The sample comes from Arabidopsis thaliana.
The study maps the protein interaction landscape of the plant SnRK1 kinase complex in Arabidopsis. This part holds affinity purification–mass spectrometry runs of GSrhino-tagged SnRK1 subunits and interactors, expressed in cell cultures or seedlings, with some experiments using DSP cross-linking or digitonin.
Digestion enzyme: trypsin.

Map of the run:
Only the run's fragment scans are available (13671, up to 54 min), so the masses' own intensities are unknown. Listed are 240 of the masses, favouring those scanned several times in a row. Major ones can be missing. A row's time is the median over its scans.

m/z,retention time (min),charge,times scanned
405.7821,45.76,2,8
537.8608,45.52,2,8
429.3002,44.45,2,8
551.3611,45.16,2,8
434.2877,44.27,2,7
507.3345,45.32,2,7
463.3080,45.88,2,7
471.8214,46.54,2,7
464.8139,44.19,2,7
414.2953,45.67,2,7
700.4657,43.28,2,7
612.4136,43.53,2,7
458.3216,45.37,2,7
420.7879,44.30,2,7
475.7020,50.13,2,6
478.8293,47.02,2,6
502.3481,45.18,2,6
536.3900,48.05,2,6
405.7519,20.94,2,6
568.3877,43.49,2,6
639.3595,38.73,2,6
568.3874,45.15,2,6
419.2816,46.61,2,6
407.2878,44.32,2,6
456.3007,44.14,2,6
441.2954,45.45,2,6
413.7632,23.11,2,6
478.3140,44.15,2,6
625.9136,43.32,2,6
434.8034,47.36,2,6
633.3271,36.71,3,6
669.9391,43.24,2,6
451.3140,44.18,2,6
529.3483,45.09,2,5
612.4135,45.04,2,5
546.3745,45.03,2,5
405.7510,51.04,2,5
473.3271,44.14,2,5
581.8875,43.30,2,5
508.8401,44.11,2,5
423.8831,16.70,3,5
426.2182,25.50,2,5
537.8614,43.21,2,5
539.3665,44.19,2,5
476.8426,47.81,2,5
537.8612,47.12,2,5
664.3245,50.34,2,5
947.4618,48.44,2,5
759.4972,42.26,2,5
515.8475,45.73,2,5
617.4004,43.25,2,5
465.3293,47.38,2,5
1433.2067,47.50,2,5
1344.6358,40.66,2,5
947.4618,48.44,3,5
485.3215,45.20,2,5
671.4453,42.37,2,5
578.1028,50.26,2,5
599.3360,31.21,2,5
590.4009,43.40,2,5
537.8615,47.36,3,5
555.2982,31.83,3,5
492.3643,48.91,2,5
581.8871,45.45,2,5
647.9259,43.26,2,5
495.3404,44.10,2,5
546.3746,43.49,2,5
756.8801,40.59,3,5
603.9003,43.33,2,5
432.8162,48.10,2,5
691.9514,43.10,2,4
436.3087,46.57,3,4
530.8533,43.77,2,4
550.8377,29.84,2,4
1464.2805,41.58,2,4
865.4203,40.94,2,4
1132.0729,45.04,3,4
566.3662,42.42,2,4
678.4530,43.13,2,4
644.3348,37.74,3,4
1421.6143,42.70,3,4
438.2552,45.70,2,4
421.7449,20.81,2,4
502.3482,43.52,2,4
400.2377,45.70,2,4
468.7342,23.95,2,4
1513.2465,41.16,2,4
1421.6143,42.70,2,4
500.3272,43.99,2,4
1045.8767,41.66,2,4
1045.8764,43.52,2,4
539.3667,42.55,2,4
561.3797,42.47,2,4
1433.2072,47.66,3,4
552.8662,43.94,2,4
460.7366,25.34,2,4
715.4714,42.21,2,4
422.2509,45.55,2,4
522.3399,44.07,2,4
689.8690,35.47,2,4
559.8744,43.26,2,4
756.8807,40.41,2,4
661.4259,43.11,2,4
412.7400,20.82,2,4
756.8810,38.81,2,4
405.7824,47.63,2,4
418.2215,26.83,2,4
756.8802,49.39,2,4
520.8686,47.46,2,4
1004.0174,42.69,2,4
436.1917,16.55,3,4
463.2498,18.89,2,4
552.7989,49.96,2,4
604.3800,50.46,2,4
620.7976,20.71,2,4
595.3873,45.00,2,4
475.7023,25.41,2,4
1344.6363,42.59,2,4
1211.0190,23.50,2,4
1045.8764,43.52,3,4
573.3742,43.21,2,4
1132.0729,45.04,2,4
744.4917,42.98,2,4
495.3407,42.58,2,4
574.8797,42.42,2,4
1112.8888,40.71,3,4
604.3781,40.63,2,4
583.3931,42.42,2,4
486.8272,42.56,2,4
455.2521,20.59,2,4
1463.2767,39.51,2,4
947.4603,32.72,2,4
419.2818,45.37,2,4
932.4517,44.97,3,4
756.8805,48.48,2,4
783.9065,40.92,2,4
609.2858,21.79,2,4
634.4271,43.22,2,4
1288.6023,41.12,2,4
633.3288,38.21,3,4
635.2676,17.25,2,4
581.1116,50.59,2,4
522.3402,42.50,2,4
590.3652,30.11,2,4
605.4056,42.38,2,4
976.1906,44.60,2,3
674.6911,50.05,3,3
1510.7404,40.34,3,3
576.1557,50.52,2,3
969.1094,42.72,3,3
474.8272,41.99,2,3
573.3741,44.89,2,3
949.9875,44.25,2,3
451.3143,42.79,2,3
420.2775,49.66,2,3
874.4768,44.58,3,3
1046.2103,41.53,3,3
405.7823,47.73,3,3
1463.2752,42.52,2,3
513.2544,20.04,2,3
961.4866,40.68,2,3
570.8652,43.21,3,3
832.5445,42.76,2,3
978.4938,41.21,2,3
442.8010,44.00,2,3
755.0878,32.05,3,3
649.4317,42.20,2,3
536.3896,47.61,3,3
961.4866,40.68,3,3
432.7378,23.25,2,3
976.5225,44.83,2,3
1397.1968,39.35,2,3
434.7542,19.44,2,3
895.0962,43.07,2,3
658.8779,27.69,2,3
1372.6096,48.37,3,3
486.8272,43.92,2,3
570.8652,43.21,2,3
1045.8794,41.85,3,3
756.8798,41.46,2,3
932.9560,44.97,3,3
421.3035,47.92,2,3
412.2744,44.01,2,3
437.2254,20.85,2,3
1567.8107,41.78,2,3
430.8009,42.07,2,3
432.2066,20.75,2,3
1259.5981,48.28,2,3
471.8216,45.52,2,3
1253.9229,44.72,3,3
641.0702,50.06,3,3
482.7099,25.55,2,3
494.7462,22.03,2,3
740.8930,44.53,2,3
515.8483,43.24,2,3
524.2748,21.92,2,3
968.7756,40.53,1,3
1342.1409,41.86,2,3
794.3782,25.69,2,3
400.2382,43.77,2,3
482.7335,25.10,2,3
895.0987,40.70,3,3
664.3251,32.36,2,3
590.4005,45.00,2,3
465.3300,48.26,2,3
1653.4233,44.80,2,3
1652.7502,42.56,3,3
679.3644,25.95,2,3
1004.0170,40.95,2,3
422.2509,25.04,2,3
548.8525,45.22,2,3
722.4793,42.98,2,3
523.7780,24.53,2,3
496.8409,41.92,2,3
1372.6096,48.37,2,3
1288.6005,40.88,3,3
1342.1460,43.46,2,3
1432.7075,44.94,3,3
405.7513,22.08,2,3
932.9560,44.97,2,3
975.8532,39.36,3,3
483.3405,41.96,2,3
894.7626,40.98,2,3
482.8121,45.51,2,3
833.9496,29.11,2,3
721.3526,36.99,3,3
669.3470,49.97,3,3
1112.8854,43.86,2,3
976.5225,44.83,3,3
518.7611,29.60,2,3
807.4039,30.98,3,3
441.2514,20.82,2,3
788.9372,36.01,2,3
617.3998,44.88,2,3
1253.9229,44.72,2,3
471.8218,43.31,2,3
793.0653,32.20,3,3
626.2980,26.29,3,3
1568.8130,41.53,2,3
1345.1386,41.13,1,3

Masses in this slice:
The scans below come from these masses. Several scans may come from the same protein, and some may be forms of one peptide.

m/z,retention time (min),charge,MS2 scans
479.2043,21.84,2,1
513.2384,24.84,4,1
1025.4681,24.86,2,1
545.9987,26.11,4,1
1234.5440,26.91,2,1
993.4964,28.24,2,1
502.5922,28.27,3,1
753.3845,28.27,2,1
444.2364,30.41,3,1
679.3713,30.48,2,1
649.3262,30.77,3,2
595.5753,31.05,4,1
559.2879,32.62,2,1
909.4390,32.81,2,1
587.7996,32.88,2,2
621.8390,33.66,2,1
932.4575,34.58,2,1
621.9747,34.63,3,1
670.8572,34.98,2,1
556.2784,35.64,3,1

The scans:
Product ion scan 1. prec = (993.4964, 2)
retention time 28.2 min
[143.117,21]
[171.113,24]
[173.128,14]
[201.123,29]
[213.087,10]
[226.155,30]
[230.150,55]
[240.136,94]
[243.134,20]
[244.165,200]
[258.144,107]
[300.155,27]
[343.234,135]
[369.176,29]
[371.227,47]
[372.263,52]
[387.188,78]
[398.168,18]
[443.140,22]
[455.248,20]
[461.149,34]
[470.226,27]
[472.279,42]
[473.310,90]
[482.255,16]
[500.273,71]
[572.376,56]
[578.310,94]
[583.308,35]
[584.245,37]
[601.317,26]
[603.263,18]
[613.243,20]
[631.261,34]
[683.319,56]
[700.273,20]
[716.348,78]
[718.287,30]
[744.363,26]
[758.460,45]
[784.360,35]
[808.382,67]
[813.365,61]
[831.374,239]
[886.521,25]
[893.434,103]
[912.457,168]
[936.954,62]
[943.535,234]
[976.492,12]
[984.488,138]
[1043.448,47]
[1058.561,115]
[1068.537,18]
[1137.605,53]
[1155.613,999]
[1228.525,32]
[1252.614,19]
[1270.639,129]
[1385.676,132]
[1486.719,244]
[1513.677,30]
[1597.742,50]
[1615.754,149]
Ranked matches: {"LSGLETDDPN(deam)GGAWVTKPK": 0.99}
Source protein: Probable alpha,alpha-trehalose-phosphate synthase [UDP-forming] 11 (TPS11, Q9ZV48)
Identified fragments:
ion	m/z
y11	1155.613
y14	1486.719
b8	831.374
y9	943.535
y2	244.165
y15	1615.754
precursor-18^2	984.488
a4	343.234
y13	1385.676
y12	1270.639
y10	1058.561
b3	258.144
y17^2	893.434
b3-18	240.136
y11^2	578.310
y4	473.310
b7	716.348
int SGLE	387.188
b5	500.273
y15^2	808.382
y18^2	936.954
b8-18	813.365
y5	572.376
a3	230.150
y11-18	1137.605
y3	372.263
y15-18	1597.742
b4	371.227
b10	1043.448
y6	758.460
y9^2	472.279
int PN(deam)GGAW	584.245
b6-18	583.308
int ETDD	461.149
b13	1228.525
y2-18	226.155
b15	1513.677
b2	201.123
int GLE	300.155
b6	601.317
y8	886.521
int GL	171.113
int DDPN(deam)	443.140
int GL-28	143.117
int LE	243.134
y12-18	1252.614
int PN(deam)GGA	398.168
b5-18	482.255
a2	173.128
int DP	213.087

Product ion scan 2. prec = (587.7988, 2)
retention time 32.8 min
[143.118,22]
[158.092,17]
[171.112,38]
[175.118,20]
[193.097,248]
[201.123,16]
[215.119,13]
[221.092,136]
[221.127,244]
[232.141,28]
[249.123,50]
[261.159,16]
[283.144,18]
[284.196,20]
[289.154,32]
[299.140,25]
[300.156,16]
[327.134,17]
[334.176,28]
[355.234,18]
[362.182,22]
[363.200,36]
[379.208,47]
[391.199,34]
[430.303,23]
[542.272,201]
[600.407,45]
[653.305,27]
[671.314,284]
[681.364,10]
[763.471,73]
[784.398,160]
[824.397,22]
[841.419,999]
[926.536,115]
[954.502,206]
Ranked matches: {"GYIGLEYFGR": 0.99}
Source protein: Probable alpha,alpha-trehalose-phosphate synthase [UDP-forming] 11 (TPS11, Q9ZV48)
Identified fragments:
ion	m/z
y7	841.419
y5	671.314
a2	193.097
y8	954.502
y4	542.272
y6	784.398
b2	221.092
y3	379.208
int IG	171.112
a4	363.200
b4	391.199
b3	334.176
y2	232.141
y5-18	653.305
y7-17	824.397
y3-17	362.182
int IG-28	143.118
y1	175.118
int IGL	284.196
y1-17	158.092
int GLE	300.156

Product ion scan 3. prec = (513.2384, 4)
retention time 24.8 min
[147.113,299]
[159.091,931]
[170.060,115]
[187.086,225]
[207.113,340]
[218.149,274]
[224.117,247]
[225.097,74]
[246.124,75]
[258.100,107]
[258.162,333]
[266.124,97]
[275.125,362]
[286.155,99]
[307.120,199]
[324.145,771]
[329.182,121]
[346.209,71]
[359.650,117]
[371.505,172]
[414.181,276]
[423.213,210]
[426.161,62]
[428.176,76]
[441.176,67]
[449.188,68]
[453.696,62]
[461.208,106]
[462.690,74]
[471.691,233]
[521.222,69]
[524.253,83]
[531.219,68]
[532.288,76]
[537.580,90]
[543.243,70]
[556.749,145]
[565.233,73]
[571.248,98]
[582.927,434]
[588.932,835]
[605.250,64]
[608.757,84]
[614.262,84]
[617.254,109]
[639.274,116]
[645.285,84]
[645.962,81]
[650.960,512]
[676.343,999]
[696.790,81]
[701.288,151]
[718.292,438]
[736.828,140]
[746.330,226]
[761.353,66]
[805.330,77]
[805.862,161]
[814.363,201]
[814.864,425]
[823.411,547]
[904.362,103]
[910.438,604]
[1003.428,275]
Ranked matches: {"VWHHQEADHSFGSWQAK": 0.99}
Source protein: Probable alpha,alpha-trehalose-phosphate synthase [UDP-forming] 11 (TPS11, Q9ZV48)
Identified fragments:
ion	m/z
y6	676.343
imm(W)	159.091
y15^3	588.932
int WH	324.145
y8	910.438
y7	823.411
y16^3	650.960
int HH	275.125
a2	258.162
y1	147.113
b8	1003.428
y2	218.149
b3	423.213
y14^2	814.363
y14-17^2	805.862
y13-18^2	736.828
y3-17	329.182
b2	286.155
int HQ	266.124
b10^2	614.262
y9^2	524.253
y4	532.288
int HS	225.097
y3	346.209
y14^3	543.243

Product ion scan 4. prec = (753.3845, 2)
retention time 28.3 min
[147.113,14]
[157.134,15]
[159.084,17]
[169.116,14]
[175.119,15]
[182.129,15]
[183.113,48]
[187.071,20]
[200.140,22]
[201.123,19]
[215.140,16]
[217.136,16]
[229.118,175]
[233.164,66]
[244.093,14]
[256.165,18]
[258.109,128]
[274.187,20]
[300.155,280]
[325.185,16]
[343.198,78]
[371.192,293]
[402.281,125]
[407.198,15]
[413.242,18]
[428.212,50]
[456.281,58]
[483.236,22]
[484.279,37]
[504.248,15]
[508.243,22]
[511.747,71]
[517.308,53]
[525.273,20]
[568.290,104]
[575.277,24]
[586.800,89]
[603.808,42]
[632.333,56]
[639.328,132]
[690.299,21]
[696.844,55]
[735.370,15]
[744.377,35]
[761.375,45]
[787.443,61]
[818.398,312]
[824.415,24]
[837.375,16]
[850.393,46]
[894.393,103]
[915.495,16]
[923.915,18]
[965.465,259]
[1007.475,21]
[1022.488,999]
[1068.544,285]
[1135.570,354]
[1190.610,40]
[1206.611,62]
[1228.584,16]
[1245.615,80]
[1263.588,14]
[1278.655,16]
Ranked matches: {"LDAALGFGEDDVRK": 0.99}
Source protein: Probable alpha,alpha-trehalose-phosphate synthase [UDP-forming] 11 (TPS11, Q9ZV48)
Identified fragments:
ion	m/z
y9	1022.488
y10	1135.570
y7	818.398
b4	371.192
b3	300.155
y8	965.465
b2	229.118
y12^2	639.328
int DAA	258.109
y3	402.281
y10^2	568.290
a4	343.198
y9^2	511.747
y11	1206.611
a5	456.281
y5	632.333
y13^2	696.844
y4	517.308
y6	761.375
y11^2	603.808
b5	484.279
precursor-18^2	744.377
y8^2	483.236
int DA	187.071
a2	201.123
int AAL	256.165
y1	147.113

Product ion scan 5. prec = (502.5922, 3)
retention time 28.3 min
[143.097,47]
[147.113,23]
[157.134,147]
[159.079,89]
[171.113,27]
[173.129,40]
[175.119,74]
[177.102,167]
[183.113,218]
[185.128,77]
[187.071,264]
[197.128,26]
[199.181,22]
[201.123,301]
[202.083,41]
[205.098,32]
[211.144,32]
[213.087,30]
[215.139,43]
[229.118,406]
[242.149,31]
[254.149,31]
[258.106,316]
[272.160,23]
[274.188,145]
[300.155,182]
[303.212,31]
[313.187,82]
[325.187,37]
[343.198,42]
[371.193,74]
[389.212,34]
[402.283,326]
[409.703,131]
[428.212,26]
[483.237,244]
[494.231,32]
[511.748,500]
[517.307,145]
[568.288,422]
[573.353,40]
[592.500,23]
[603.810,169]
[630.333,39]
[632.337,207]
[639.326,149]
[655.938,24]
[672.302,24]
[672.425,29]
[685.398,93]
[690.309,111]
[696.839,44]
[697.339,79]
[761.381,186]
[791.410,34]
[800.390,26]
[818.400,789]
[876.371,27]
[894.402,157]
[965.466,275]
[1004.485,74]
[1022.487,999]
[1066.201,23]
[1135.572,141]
Same neutral mass as scan 4, in a different charge state and at about the same time. Recurring here: scan 4's y8^2, y9, y9^2, y10, y10^2, y11^2, y12^2 and y13^2.
Ranked matches: {"LDAALGFGEDDVRK": 0.99}
Source protein: Probable alpha,alpha-trehalose-phosphate synthase [UDP-forming] 11 (TPS11, Q9ZV48)
Identified fragments:
ion	m/z
y9	1022.487
y7	818.400
y9^2	511.748
y10^2	568.288
b2	229.118
y3	402.283
int DAA	258.106
a2	201.123
y8	965.466
int DA	187.071
y8^2	483.237
y5	632.337
y6	761.381
b3	300.155
y11^2	603.810
int GF-28	177.102
y12^2	639.326
int AL-28	157.134
y4	517.307
y10	1135.572
y7^2	409.703
int AALG	313.187
int AL	185.128
y9-18	1004.485
b4	371.193
y13^2	696.839
a4	343.198
int GF	205.098
y2	303.212
int ALG	242.149
int LG	171.113
y7-18	800.390
a3	272.160
y1	147.113

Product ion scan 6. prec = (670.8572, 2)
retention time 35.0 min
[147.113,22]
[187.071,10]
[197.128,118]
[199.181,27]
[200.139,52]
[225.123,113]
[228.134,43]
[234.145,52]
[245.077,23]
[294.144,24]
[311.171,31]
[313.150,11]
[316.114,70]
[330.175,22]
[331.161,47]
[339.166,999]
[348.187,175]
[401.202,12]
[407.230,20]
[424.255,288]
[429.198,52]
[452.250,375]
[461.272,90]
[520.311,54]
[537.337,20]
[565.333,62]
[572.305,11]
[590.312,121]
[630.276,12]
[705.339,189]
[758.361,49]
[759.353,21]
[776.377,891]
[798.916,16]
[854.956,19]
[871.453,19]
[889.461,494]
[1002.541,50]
Ranked matches: {"(pyro)-QINLIADEINSK": 0.99}
Source protein: Probable alpha,alpha-trehalose-phosphate synthase [UDP-forming] 11 (TPS11, Q9ZV48)
Identified fragments:
ion	m/z
b3	339.166
y7	776.377
y8	889.461
b4	452.250
a4	424.255
y6	705.339
y3	348.187
y5	590.312
a2	197.128
b2	225.123
y4	461.272
int ADE	316.114
b5	565.333
int IADE	429.198
int IN-28	200.139
y2	234.145
y9	1002.541
y7-18	758.361
y3-17	331.161
int IN	228.134
a3	311.171
int DE	245.077
y1	147.113
y3-18	330.175
y7-17	759.353
a5	537.337
y8-18	871.453
y5-18	572.305
int AD	187.071

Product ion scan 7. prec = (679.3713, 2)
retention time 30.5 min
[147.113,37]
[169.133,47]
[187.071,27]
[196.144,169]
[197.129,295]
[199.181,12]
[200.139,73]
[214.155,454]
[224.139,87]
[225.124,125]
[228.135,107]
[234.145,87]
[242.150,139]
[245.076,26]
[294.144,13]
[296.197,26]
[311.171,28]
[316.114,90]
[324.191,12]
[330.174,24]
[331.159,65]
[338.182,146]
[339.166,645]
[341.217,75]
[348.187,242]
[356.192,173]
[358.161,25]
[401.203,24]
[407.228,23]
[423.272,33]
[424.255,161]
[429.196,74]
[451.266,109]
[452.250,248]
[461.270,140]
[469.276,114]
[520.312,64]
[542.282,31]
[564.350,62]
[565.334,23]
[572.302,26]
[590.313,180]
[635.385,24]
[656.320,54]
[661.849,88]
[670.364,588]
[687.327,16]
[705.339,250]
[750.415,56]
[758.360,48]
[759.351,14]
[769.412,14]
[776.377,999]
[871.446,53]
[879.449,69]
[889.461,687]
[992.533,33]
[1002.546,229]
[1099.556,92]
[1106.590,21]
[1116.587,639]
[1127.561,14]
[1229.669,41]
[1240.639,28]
Compared with scan 6, this peptide measures about 17.03 Da heavier. Recurring here: scan 6's y2, y3, y4, y5, y6, y7, y8 and y9. Shifted by that mass: that scan's b2 to 242.150, b3 to 356.192, b4 to 469.276.
Ranked matches: {"QINLIADEINSK": 0.99}
Source protein: Probable alpha,alpha-trehalose-phosphate synthase [UDP-forming] 11 (TPS11, Q9ZV48)
Identified fragments:
ion	m/z
y7	776.377
y8	889.461
b3-17	339.166
y10	1116.587
precursor-18^2	670.364
a2	214.155
y6	705.339
b4-17	452.250
y3	348.187
y9	1002.546
y5	590.313
b3	356.192
b3-18	338.182
y4	461.270
b2	242.150
b2-17	225.124
b4	469.276
b4-18	451.266
int IN	228.135
y10-17	1099.556
int ADE	316.114
b2-18	224.139
y2	234.145
int INL	341.217
int IADE	429.196
int IN-28	200.139
b8-18	879.449
y3-17	331.159
b5-18	564.350
b7-18	750.415
y8-18	871.446
y7-18	758.360
y11	1229.669
y1	147.113
b9-18	992.533
int AD	187.071
int DE	245.076
y5-18	572.302
int DEI	358.161
y3-18	330.174
b6-18	635.385
b5-17	565.334
b10-18	1106.590
y6-18	687.327
y7-17	759.351

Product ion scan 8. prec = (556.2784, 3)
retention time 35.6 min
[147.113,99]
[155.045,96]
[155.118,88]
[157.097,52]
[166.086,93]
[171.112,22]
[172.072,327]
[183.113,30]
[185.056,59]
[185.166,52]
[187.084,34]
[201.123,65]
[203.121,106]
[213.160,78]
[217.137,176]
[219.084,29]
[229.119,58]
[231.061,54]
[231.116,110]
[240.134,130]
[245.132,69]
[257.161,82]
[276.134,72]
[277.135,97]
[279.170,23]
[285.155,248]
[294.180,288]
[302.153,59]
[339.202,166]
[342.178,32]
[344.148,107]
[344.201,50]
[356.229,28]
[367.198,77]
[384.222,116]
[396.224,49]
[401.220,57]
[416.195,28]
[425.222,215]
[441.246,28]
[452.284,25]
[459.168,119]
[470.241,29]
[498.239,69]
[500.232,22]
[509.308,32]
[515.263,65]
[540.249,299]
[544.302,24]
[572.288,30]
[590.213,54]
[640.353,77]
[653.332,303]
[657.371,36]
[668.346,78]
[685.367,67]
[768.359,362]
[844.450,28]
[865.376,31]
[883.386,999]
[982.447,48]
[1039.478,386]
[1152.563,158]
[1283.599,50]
Ranked matches: {"GNIVMLGVDDLDMFK": 0.99}
Source protein: Probable alpha,alpha-trehalose-phosphate synthase [UDP-forming] 11 (TPS11, Q9ZV48)
Identified fragments:
ion	m/z
y7	883.386
y9	1039.478
y6	768.359
b2	172.072
y5	653.332
y4	540.249
y2	294.180
b3	285.155
y3	425.222
int ML-28	217.137
y10	1152.563
int DDLD	459.168
b4	384.222
int VM	231.116
int VM-28	203.121
y1	147.113
b2-17	155.045
a3	257.161
b7-17	668.346
int IV	213.160
b4-17	367.198
int ML	245.132
b5-17	498.239
b7	685.367
int DL-28	201.123
b5	515.263
int MLG	302.153
int DL	229.119
int VMLG	401.220
int DD	231.061
int IV-28	185.166
int GV	157.097
int IVM	344.201
y11	1283.599
y8	982.447
a7	657.371
y7-18	865.376
a4	356.229
int LG	171.112

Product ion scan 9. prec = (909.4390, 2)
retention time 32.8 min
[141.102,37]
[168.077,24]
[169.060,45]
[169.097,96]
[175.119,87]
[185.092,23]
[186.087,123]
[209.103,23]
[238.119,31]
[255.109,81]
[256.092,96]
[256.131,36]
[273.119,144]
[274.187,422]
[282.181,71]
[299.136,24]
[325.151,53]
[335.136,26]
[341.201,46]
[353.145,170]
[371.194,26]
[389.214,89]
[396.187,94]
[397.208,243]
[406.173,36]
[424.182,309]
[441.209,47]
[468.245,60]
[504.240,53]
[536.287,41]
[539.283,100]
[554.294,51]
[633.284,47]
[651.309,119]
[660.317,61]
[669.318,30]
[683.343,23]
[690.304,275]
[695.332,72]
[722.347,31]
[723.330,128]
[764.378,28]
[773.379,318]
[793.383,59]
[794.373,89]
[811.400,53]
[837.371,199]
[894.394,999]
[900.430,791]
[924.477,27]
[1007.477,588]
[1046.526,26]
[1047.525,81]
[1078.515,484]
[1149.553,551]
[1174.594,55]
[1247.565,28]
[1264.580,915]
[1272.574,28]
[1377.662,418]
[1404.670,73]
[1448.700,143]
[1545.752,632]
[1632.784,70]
Ranked matches: {"QGSPALDAALGFGEDDVR": 0.99}
Source protein: Probable alpha,alpha-trehalose-phosphate synthase [UDP-forming] 11 (TPS11, Q9ZV48)
Identified fragments:
ion	m/z
y8	894.394
y12	1264.580
precursor-18^2	900.430
y15	1545.752
y9	1007.477
y11	1149.553
y10	1078.515
y2	274.187
y13	1377.662
y15^2	773.379
b5-17	424.182
y6	690.304
int PALD	397.208
y7	837.371
b4-17	353.145
b3	273.119
y14	1448.700
b8-17	723.330
b2	186.087
b7-18	651.309
int PALDAA	539.283
b3-17	256.092
int PA	169.097
b9-17	794.373
y3	389.214
y1	175.119
b3-18	255.109
int PAL	282.181
y16	1632.784
int PALDA	468.245
b9-18	793.383
y4	504.240
b9	811.400
b6	554.294
y5	633.284
b5	441.209
b2-17	169.060
b6-18	536.287
int PA-28	141.102
int SPA	256.131
b8-18	722.347
int SPA-18	238.119
b7	669.318
y15-18^2	764.378
b10	924.477
int ALDA	371.194
b2-18	168.077
int SP	185.092

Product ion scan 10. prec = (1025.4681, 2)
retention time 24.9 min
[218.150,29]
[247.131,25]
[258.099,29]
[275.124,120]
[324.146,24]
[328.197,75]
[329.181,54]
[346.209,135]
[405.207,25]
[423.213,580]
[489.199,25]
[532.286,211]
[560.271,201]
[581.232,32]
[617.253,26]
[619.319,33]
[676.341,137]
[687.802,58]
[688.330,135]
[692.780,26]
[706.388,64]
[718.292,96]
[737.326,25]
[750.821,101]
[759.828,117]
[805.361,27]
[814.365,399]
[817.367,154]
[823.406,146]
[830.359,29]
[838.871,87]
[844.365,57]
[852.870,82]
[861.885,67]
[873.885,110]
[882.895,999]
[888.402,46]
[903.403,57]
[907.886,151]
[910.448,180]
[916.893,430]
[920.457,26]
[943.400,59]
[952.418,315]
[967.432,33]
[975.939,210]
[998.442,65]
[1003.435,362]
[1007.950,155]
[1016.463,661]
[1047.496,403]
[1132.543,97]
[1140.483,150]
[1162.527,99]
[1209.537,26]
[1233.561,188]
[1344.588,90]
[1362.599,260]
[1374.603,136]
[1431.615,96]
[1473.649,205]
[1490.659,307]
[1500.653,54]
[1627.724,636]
The same neutral mass as scan 3, at another charge and at about the same time. The peaks in common include scan 3's b8, y2, y3, y4, y6, y7, y8 and y14^2.
Ranked matches: {"VWHHQEADHSFGSWQAK": 0.99}
Source protein: Probable alpha,alpha-trehalose-phosphate synthase [UDP-forming] 11 (TPS11, Q9ZV48)
Identified fragments:
ion	m/z
y15^2	882.895
precursor-18^2	1016.463
y14	1627.724
b3	423.213
b15^2	916.893
y9	1047.496
y14^2	814.365
b8	1003.435
b16^2	952.418
y13	1490.659
y12	1362.599
y4	532.286
y16^2	975.939
y13-17	1473.649
b4	560.271
y11	1233.561
y8	910.448
b6	817.367
b15-18^2	907.886
b9	1140.483
y7	823.406
y6	676.341
b11	1374.603
b5	688.330
y3	346.209
int HH	275.124
b13^2	759.828
y15-18^2	873.885
b13-18^2	750.821
y10	1162.527
b12	1431.615
y12-18	1344.588
b14^2	852.870
y3-18	328.197
b16-18^2	943.400
b11^2	687.802
b13-18	1500.653
y3-17	329.181
b7	888.402
y5	619.319
y2	218.150
y14-18^2	805.361
y13-17^2	737.326
int HH-28	247.131
b3-18	405.207
int WH	324.146

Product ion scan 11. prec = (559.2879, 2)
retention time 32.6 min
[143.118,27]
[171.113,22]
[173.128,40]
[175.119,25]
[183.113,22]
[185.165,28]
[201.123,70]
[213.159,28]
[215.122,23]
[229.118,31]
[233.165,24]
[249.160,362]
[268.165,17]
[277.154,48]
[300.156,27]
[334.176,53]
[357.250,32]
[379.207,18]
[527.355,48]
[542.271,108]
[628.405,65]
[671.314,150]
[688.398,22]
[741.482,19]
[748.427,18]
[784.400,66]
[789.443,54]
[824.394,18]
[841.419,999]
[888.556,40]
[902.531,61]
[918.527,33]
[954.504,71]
Compared with scan 2, the neutral mass is about 57.02 Da lighter. Recurring here: scan 2's y1, y3, y4, y5, y6, y7 and y8. Moved by the same mass: scan 2's b3 to 277.154 (b2 here), b4 to 334.176 (b3 here).
Ranked matches: {"YIGLEYFGR": 0.99}
Source protein: Probable alpha,alpha-trehalose-phosphate synthase [UDP-forming] 11 (TPS11, Q9ZV48)
Identified fragments:
ion	m/z
y7	841.419
a2	249.160
y5	671.314
y4	542.271
y8	954.504
y6	784.400
b3	334.176
b2	277.154
int IG-28	143.118
int GLE	300.156
y1	175.119
int IG	171.113
y3	379.207
y7-17	824.394

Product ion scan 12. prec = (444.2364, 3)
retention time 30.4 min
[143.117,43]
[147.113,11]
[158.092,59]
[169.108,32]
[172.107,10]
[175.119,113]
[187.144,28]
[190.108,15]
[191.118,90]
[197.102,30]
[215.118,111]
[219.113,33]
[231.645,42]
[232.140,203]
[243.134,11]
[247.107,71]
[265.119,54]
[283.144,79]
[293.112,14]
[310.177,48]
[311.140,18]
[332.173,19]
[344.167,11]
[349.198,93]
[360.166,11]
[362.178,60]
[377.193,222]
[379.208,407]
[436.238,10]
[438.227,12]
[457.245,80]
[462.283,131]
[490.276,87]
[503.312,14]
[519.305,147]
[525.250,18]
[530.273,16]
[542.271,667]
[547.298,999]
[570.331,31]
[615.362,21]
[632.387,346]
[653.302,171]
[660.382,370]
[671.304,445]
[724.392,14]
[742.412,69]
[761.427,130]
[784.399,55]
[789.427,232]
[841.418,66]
Against scan 2, this peptide measures about 156.10 Da heavier. The peaks in common include that scan's y1, y2, y3, y4, y6 and y7. Shifted by that mass: that scan's b2 to 377.193 (b3 here), b3 to 490.276 (b4 here), b4 to 547.298 (b5 here).
Ranked matches: {"RGYIGLEYFGR": 0.99}
Source protein: Probable alpha,alpha-trehalose-phosphate synthase [UDP-forming] 11 (TPS11, Q9ZV48)
Identified fragments:
ion	m/z
b5	547.298
y4	542.271
y3	379.208
b6	660.382
a6	632.387
b7	789.427
b3	377.193
y2	232.140
y5-18	653.302
a5	519.305
a4	462.283
a7	761.427
y1	175.119
a3	349.198
b4	490.276
int YF-28	283.144
y7	841.418
y3-17	362.178
y1-17	158.092
y6	784.399
int EY-28	265.119
b2-17	197.102
int YF	311.140
y4-17	525.250
b5-17	530.273
y3^2	190.108
int EY	293.112
precursor-18^3	438.227
b3-17	360.166
int LE	243.134

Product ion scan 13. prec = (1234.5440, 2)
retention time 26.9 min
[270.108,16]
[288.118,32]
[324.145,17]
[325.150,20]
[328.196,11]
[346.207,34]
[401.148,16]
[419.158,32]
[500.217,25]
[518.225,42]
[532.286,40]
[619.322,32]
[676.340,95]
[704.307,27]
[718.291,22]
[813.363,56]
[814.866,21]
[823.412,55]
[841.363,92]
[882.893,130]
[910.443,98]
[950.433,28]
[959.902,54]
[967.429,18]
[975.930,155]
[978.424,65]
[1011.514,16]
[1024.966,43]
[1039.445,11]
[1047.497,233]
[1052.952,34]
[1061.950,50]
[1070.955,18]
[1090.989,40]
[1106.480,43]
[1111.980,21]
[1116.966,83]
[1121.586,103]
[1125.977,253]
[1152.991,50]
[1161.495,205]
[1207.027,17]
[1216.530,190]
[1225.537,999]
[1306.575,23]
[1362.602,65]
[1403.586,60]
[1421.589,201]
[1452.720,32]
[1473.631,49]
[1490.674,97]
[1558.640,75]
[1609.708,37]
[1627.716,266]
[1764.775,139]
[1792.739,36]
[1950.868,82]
Against scan 3, the neutral mass is about 418.15 Da heavier. Recurring here: that scan's y3, y4, y6, y7 and y8. Shifted by that mass: that scan's b2 to 704.307 (b6 here), b3 to 841.363 (b7 here), b8 to 1421.589 (b12 here).
Ranked matches: {"ESAMVWHHQEADHSFGSWQAK": 0.99}
Source protein: Probable alpha,alpha-trehalose-phosphate synthase [UDP-forming] 11 (TPS11, Q9ZV48)
Identified fragments:
ion	m/z
precursor-18^2	1225.537
y14	1627.716
b19^2	1125.977
y9	1047.497
b20^2	1161.495
b12	1421.589
y11-17	1216.530
y16^2	975.930
y15	1764.775
y15^2	882.893
y8	910.443
y13	1490.674
y6	676.340
b7	841.363
b19-18^2	1116.966
y16	1950.868
b13	1558.640
b8	978.424
y12	1362.602
b12-18	1403.586
y7	823.412
b17-18^2	959.902
b20-17^2	1152.991
b18^2	1061.950
y13-17	1473.631
b9	1106.480
b5	518.225
y4	532.286
y18^2	1090.989
y14-18	1609.708
b15	1792.739
b18-18^2	1052.952
y3	346.207
b4	419.158
b3	288.118
y5	619.322
a8	950.433
b6	704.307
b5-18	500.217
b11	1306.575
y16-17^2	967.429
int WH	324.145
b4-18	401.148
b3-18	270.108
y3-18	328.196

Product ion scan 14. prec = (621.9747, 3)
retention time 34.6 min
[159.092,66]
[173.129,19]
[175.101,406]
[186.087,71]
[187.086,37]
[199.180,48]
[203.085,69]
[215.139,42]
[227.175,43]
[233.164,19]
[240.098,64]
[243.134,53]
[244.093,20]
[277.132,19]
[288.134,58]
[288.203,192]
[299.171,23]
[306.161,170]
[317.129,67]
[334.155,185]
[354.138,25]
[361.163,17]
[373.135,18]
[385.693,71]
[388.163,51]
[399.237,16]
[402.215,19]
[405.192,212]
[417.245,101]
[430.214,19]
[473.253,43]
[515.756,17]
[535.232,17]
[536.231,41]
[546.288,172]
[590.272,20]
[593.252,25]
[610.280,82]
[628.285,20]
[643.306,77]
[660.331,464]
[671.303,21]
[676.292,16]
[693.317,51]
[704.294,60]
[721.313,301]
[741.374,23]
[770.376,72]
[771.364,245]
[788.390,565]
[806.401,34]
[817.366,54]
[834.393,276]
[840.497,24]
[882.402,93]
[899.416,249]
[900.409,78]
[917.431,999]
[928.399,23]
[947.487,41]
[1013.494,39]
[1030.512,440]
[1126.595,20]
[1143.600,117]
Ranked matches: {"FWAMGQLLEQNEELR": 0.99}
Source protein: Probable alpha,alpha-trehalose-phosphate synthase [UDP-forming] 11 (TPS11, Q9ZV48)
Identified fragments:
ion	m/z
y7	917.431
y6	788.390
y5	660.331
y8	1030.512
b6	721.313
b7	834.393
y7-18	899.416
y6-17	771.364
b3	405.192
y2	288.203
b2	334.155
y4	546.288
a2	306.161
y9	1143.600
y3	417.245
y7-17	900.409
y5-17	643.306
y6-18	770.376
int GQ	186.087
y6-18^2	385.693
int AM	203.085
int MGQ	317.129
imm(W)	159.092
b7-17	817.366
int LE	243.134
int AMGQ	388.163
a6	693.317
int LL-28	199.180
int LL	227.175
int LE-28	215.139
b4	536.231
b8	947.487
y8-17	1013.494
a7	806.401
b5	593.252
int GQL	299.171
int NE	244.093
int MGQL	430.214
int NEE	373.135
y3-18	399.237

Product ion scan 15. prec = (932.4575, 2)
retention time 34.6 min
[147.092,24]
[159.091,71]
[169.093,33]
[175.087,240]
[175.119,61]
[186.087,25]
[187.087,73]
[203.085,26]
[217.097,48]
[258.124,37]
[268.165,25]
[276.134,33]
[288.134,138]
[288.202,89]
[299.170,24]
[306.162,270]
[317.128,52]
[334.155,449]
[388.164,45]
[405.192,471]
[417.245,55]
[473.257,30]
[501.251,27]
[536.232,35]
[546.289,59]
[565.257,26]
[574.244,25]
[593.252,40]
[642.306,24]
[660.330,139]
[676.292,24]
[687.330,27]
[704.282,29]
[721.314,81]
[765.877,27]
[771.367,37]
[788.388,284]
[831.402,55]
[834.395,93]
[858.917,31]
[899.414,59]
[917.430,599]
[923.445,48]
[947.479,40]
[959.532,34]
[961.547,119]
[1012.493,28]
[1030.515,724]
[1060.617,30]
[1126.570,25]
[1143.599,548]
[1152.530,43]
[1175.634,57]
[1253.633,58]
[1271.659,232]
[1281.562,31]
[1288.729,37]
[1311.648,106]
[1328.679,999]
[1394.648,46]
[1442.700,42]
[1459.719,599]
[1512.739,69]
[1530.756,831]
The same neutral mass as scan 14, in a different charge state and at about the same time. Shared peaks include scan 14's y2, y3, y4, y5, y6, y7, y8 and y9.
Ranked matches: {"FWAMGQLLEQNEELR": 0.99}
Source protein: Probable alpha,alpha-trehalose-phosphate synthase [UDP-forming] 11 (TPS11, Q9ZV48)
Identified fragments:
ion	m/z
y11	1328.679
y13	1530.756
y8	1030.515
y7	917.430
y12	1459.719
y9	1143.599
b3	405.192
b2	334.155
y6	788.388
a2	306.162
y10	1271.659
y5	660.330
y11-17	1311.648
b7	834.395
y2	288.202
b6	721.314
imm(W)	159.091
y13-18	1512.739
y1	175.119
y4	546.289
y7-18	899.414
y3	417.245
int MGQ	317.128
precursor-18^2	923.445
int AMGQ	388.164
y12-17	1442.700
b5	593.252
b8	947.479
y6-17	771.367
int WA	258.124
b4	536.232
y14^2	858.917
b6-17	704.282
y13^2	765.877
int AM	203.085
a5	565.257
y9-17	1126.570
int GQ	186.087
int GQL	299.170

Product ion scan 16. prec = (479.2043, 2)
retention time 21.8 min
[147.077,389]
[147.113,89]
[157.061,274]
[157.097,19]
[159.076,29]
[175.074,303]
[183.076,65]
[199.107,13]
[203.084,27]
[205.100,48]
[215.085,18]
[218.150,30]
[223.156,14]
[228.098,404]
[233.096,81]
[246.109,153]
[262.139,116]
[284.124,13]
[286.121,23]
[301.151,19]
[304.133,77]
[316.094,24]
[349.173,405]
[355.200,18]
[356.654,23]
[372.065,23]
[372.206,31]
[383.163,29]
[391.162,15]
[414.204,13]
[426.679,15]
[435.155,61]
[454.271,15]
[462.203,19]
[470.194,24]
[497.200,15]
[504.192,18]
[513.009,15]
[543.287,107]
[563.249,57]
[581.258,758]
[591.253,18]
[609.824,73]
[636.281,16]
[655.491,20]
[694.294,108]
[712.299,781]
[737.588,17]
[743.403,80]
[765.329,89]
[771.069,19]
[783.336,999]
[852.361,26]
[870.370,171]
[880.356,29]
Ranked matches: {"SSAMTMSDK": 0.99}
Source protein: Probable alpha,alpha-trehalose-phosphate synthase [UDP-forming] 11 (TPS11, Q9ZV48)
Identified fragments:
ion	m/z
y7	783.336
y6	712.299
y5	581.258
y3	349.173
b3-18	228.098
a2	147.077
b2	175.074
b2-18	157.061
y8	870.370
b3	246.109
y2	262.139
y6-18	694.294
y1	147.113
y7-18	765.329
int MT	233.096
int AMT	304.133
int TMSD	435.155
y5-18	563.249
int MT-28	205.100
y7-18^2	383.163
int SA	159.076
int AM	203.084
y8-18	852.361
precursor-18^2	470.194
y6^2	356.654
int AMT-18	286.121
y4-18	462.203
int MT-18	215.085
int SAMT	391.162
y8-18^2	426.679

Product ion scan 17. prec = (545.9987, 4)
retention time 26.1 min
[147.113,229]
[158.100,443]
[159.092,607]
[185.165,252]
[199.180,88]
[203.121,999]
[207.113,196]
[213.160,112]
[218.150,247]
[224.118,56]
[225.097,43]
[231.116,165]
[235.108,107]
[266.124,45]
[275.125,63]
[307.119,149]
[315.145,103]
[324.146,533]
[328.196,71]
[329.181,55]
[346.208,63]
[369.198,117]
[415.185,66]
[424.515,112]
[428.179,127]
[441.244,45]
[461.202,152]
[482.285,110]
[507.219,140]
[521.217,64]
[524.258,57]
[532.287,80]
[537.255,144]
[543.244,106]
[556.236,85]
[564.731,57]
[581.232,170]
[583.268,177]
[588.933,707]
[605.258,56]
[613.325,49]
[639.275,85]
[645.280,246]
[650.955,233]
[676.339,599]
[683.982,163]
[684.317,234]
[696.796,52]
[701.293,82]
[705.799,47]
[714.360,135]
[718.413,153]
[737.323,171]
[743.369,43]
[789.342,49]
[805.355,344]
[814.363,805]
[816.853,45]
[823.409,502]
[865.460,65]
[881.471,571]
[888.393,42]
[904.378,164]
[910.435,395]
Compared with scan 3, the neutral mass is about 131.04 Da heavier. Recurring here: scan 3's y6, y7, y8, y9^2, y14^2, y14^3, y15^3 and y16^3.
Ranked matches: {"MVWHHQEADHSFGSWQAK": 0.99}
Source protein: Probable alpha,alpha-trehalose-phosphate synthase [UDP-forming] 11 (TPS11, Q9ZV48)
Identified fragments:
ion	m/z
a2	203.121
y14^2	814.363
y15^3	588.933
imm(W)	159.092
y6	676.339
int WH	324.146
y7	823.409
y8	910.435
y14-18^2	805.355
y2	218.150
y17^3 13C	684.317
y16^3	650.955
y1	147.113
int SF-28	207.113
y13-17^2	737.323
b2	231.116
y17^3	683.982
int WHH	461.202
b10^3	424.515
int SF	235.108
y14^3	543.244
int WQ	315.145
y4	532.287
y3-18	328.196
int HH	275.125
y3	346.208
y9^2	524.258
y3-17	329.181
int HQ	266.124
int HS	225.097

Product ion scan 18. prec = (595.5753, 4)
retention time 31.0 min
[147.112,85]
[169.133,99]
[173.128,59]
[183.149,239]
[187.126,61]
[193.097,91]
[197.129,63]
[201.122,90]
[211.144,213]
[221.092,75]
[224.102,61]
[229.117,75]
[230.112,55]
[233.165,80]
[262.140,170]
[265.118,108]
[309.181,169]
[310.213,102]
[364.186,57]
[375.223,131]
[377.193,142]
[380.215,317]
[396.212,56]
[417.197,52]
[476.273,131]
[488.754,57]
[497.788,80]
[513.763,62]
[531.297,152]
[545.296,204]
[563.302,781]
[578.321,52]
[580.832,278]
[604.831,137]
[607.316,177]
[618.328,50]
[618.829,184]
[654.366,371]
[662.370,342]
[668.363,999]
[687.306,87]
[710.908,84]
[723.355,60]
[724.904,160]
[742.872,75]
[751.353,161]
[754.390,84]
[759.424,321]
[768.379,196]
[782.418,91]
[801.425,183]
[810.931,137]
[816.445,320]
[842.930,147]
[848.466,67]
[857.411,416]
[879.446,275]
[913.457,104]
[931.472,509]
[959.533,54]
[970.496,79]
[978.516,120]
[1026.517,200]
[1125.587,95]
Ranked matches: {"YGRPGGYKPIVFIN(deam)GPVSTLDK": 0.98}
Source protein: a variant or close relative of Probable alpha,alpha-trehalose-phosphate synthase [UDP-forming] 11 (TPS11, Q9ZV48)
Identified fragments:
ion	m/z
b12^2	668.363
y5	563.302
y9	931.472
y6	662.370
y7	759.424
y8	816.445
y7^2	380.215
b8	879.446
int PI-28	183.149
int PI	211.144
b10^2	545.296
y2	262.140
b7	751.353
b13^2	724.904
b3	377.193
b15^2	810.931
y3	375.223
y4	476.273
y9-18	913.457
int PIV	310.213
int PV-28	169.133
a2	193.097
b14^2	782.418
int IN(deam)-28	201.122
y1	147.112
int IN(deam)	229.117
b2	221.092
int PV	197.129
a7	723.355
b9^2	488.754
int STLD	417.197

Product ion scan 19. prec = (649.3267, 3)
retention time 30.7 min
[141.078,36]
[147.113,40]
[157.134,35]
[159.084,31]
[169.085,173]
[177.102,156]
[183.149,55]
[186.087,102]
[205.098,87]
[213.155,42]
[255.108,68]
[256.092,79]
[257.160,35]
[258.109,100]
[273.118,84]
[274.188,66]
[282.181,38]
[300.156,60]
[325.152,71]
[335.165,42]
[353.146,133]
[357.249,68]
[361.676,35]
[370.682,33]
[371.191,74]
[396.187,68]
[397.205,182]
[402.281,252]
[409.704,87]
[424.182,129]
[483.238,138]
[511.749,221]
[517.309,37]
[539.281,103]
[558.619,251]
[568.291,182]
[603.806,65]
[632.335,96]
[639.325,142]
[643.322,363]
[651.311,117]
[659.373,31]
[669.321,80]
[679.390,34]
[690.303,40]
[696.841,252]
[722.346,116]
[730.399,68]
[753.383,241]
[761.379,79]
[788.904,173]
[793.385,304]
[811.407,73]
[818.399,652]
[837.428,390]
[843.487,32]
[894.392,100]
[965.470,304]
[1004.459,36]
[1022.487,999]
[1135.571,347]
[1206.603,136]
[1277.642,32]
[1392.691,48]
Against scan 9, the neutral mass is about 128.09 Da heavier. Recurring here: scan 9's b2, b3 and b7. Shifted by that mass: scan 9's y2 to 402.281 (y3 here), y3 to 517.309 (y4 here), y4 to 632.335 (y5 here), y5 to 761.379 (y6 here), y6 to 818.399 (y7 here).
Ranked matches: {"QGSPALDAALGFGEDDVRK": 0.99}
Source protein: Probable alpha,alpha-trehalose-phosphate synthase [UDP-forming] 11 (TPS11, Q9ZV48)
Identified fragments:
ion	m/z
y9	1022.487
y7	818.399
y16^2	837.428
precursor-18^3	643.322
y10	1135.571
y8	965.470
b9-18	793.385
y13^2	696.841
y3	402.281
y16^3	558.619
y14^2	753.383
y9^2	511.749
int PALD	397.205
y10^2	568.291
y15^2	788.904
int GF-28	177.102
y12^2	639.325
y8^2	483.238
y11	1206.603
b4-17	353.146
b5-17	424.182
b7-18	651.311
b8-18	722.346
int PALDAA	539.281
b2	186.087
int DAA	258.109
y5	632.335
y7^2	409.704
int GF	205.098
b3	273.118
b7	669.321
y6	761.379
b3-17	256.092
int ALDA	371.191
b3-18	255.108
y11^2	603.806
int ALD	300.156
y1	147.113
int PAL	282.181
y4	517.309
y12	1277.642

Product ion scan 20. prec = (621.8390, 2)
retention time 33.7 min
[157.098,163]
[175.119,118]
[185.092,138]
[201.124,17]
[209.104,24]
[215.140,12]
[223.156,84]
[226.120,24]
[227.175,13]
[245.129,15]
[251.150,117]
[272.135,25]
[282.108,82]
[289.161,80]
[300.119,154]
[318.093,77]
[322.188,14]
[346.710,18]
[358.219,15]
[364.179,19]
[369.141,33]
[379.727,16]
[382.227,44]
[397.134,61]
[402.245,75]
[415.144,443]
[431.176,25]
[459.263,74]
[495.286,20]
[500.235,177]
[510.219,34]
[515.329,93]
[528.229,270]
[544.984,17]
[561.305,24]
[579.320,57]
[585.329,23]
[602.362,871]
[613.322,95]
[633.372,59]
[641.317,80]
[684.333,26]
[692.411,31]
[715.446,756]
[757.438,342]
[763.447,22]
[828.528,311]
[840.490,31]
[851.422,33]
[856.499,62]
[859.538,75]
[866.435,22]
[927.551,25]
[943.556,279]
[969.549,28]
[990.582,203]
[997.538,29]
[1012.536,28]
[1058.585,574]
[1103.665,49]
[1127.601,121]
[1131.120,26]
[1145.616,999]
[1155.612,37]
Ranked matches: {"PSDDLISLLNR": 0.99}
Source protein: Probable alpha,alpha-trehalose-phosphate synthase [UDP-forming] 11 (TPS11, Q9ZV48)
Identified fragments:
ion	m/z
y10	1145.616
y5	602.362
y6	715.446
y9	1058.585
b4	415.144
y7	828.528
y8	943.556
b5	528.229
a5	500.235
a2	157.098
b3	300.119
b2	185.092
y10-18	1127.601
y1	175.119
precursor-17^2	613.322
y4	515.329
b3-18	282.108
b6	641.317
y2	289.161
int SDD	318.093
y3	402.245
b4-18	397.134
b5-18	510.219
y2-17	272.135
int SDDL	431.176
y5-17	585.329
int IS	201.124
int LI	227.175

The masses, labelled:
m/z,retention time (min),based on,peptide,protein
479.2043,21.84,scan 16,SSAMTMSDK,TPS11
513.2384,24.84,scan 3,VWHHQEADHSFGSWQAK,TPS11
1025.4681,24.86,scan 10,VWHHQEADHSFGSWQAK,TPS11
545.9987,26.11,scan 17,MVWHHQEADHSFGSWQAK,TPS11
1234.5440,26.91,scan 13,ESAMVWHHQEADHSFGSWQAK,TPS11
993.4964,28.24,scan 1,LSGLETDDPN(deam)GGAWVTKPK,TPS11
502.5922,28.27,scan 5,LDAALGFGEDDVRK,TPS11
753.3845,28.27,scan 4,LDAALGFGEDDVRK,TPS11
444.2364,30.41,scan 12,RGYIGLEYFGR,TPS11
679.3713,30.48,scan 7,QINLIADEINSK,TPS11
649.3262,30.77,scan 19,QGSPALDAALGFGEDDVRK,TPS11
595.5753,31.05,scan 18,YGRPGGYKPIVFIN(deam)GPVSTLDK,a variant or close relative of TPS11
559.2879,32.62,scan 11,YIGLEYFGR,TPS11
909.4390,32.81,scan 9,QGSPALDAALGFGEDDVR,TPS11
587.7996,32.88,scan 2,GYIGLEYFGR,TPS11
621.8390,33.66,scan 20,PSDDLISLLNR,TPS11
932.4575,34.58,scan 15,FWAMGQLLEQNEELR,TPS11
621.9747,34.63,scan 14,FWAMGQLLEQNEELR,TPS11
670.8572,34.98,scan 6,(pyro)-QINLIADEINSK,TPS11
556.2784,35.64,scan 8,GNIVMLGVDDLDMFK,TPS11

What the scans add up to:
- Scans 1, 2, 3, 4, 5, 6, 7, 8, 9, 10, 11, 12, 13, 14, 15, 16, 17, 18, 19 and 20: 16 peptides of Probable alpha,alpha-trehalose-phosphate synthase [UDP-forming] 11 (TPS11, Q9ZV48) or of its close relatives.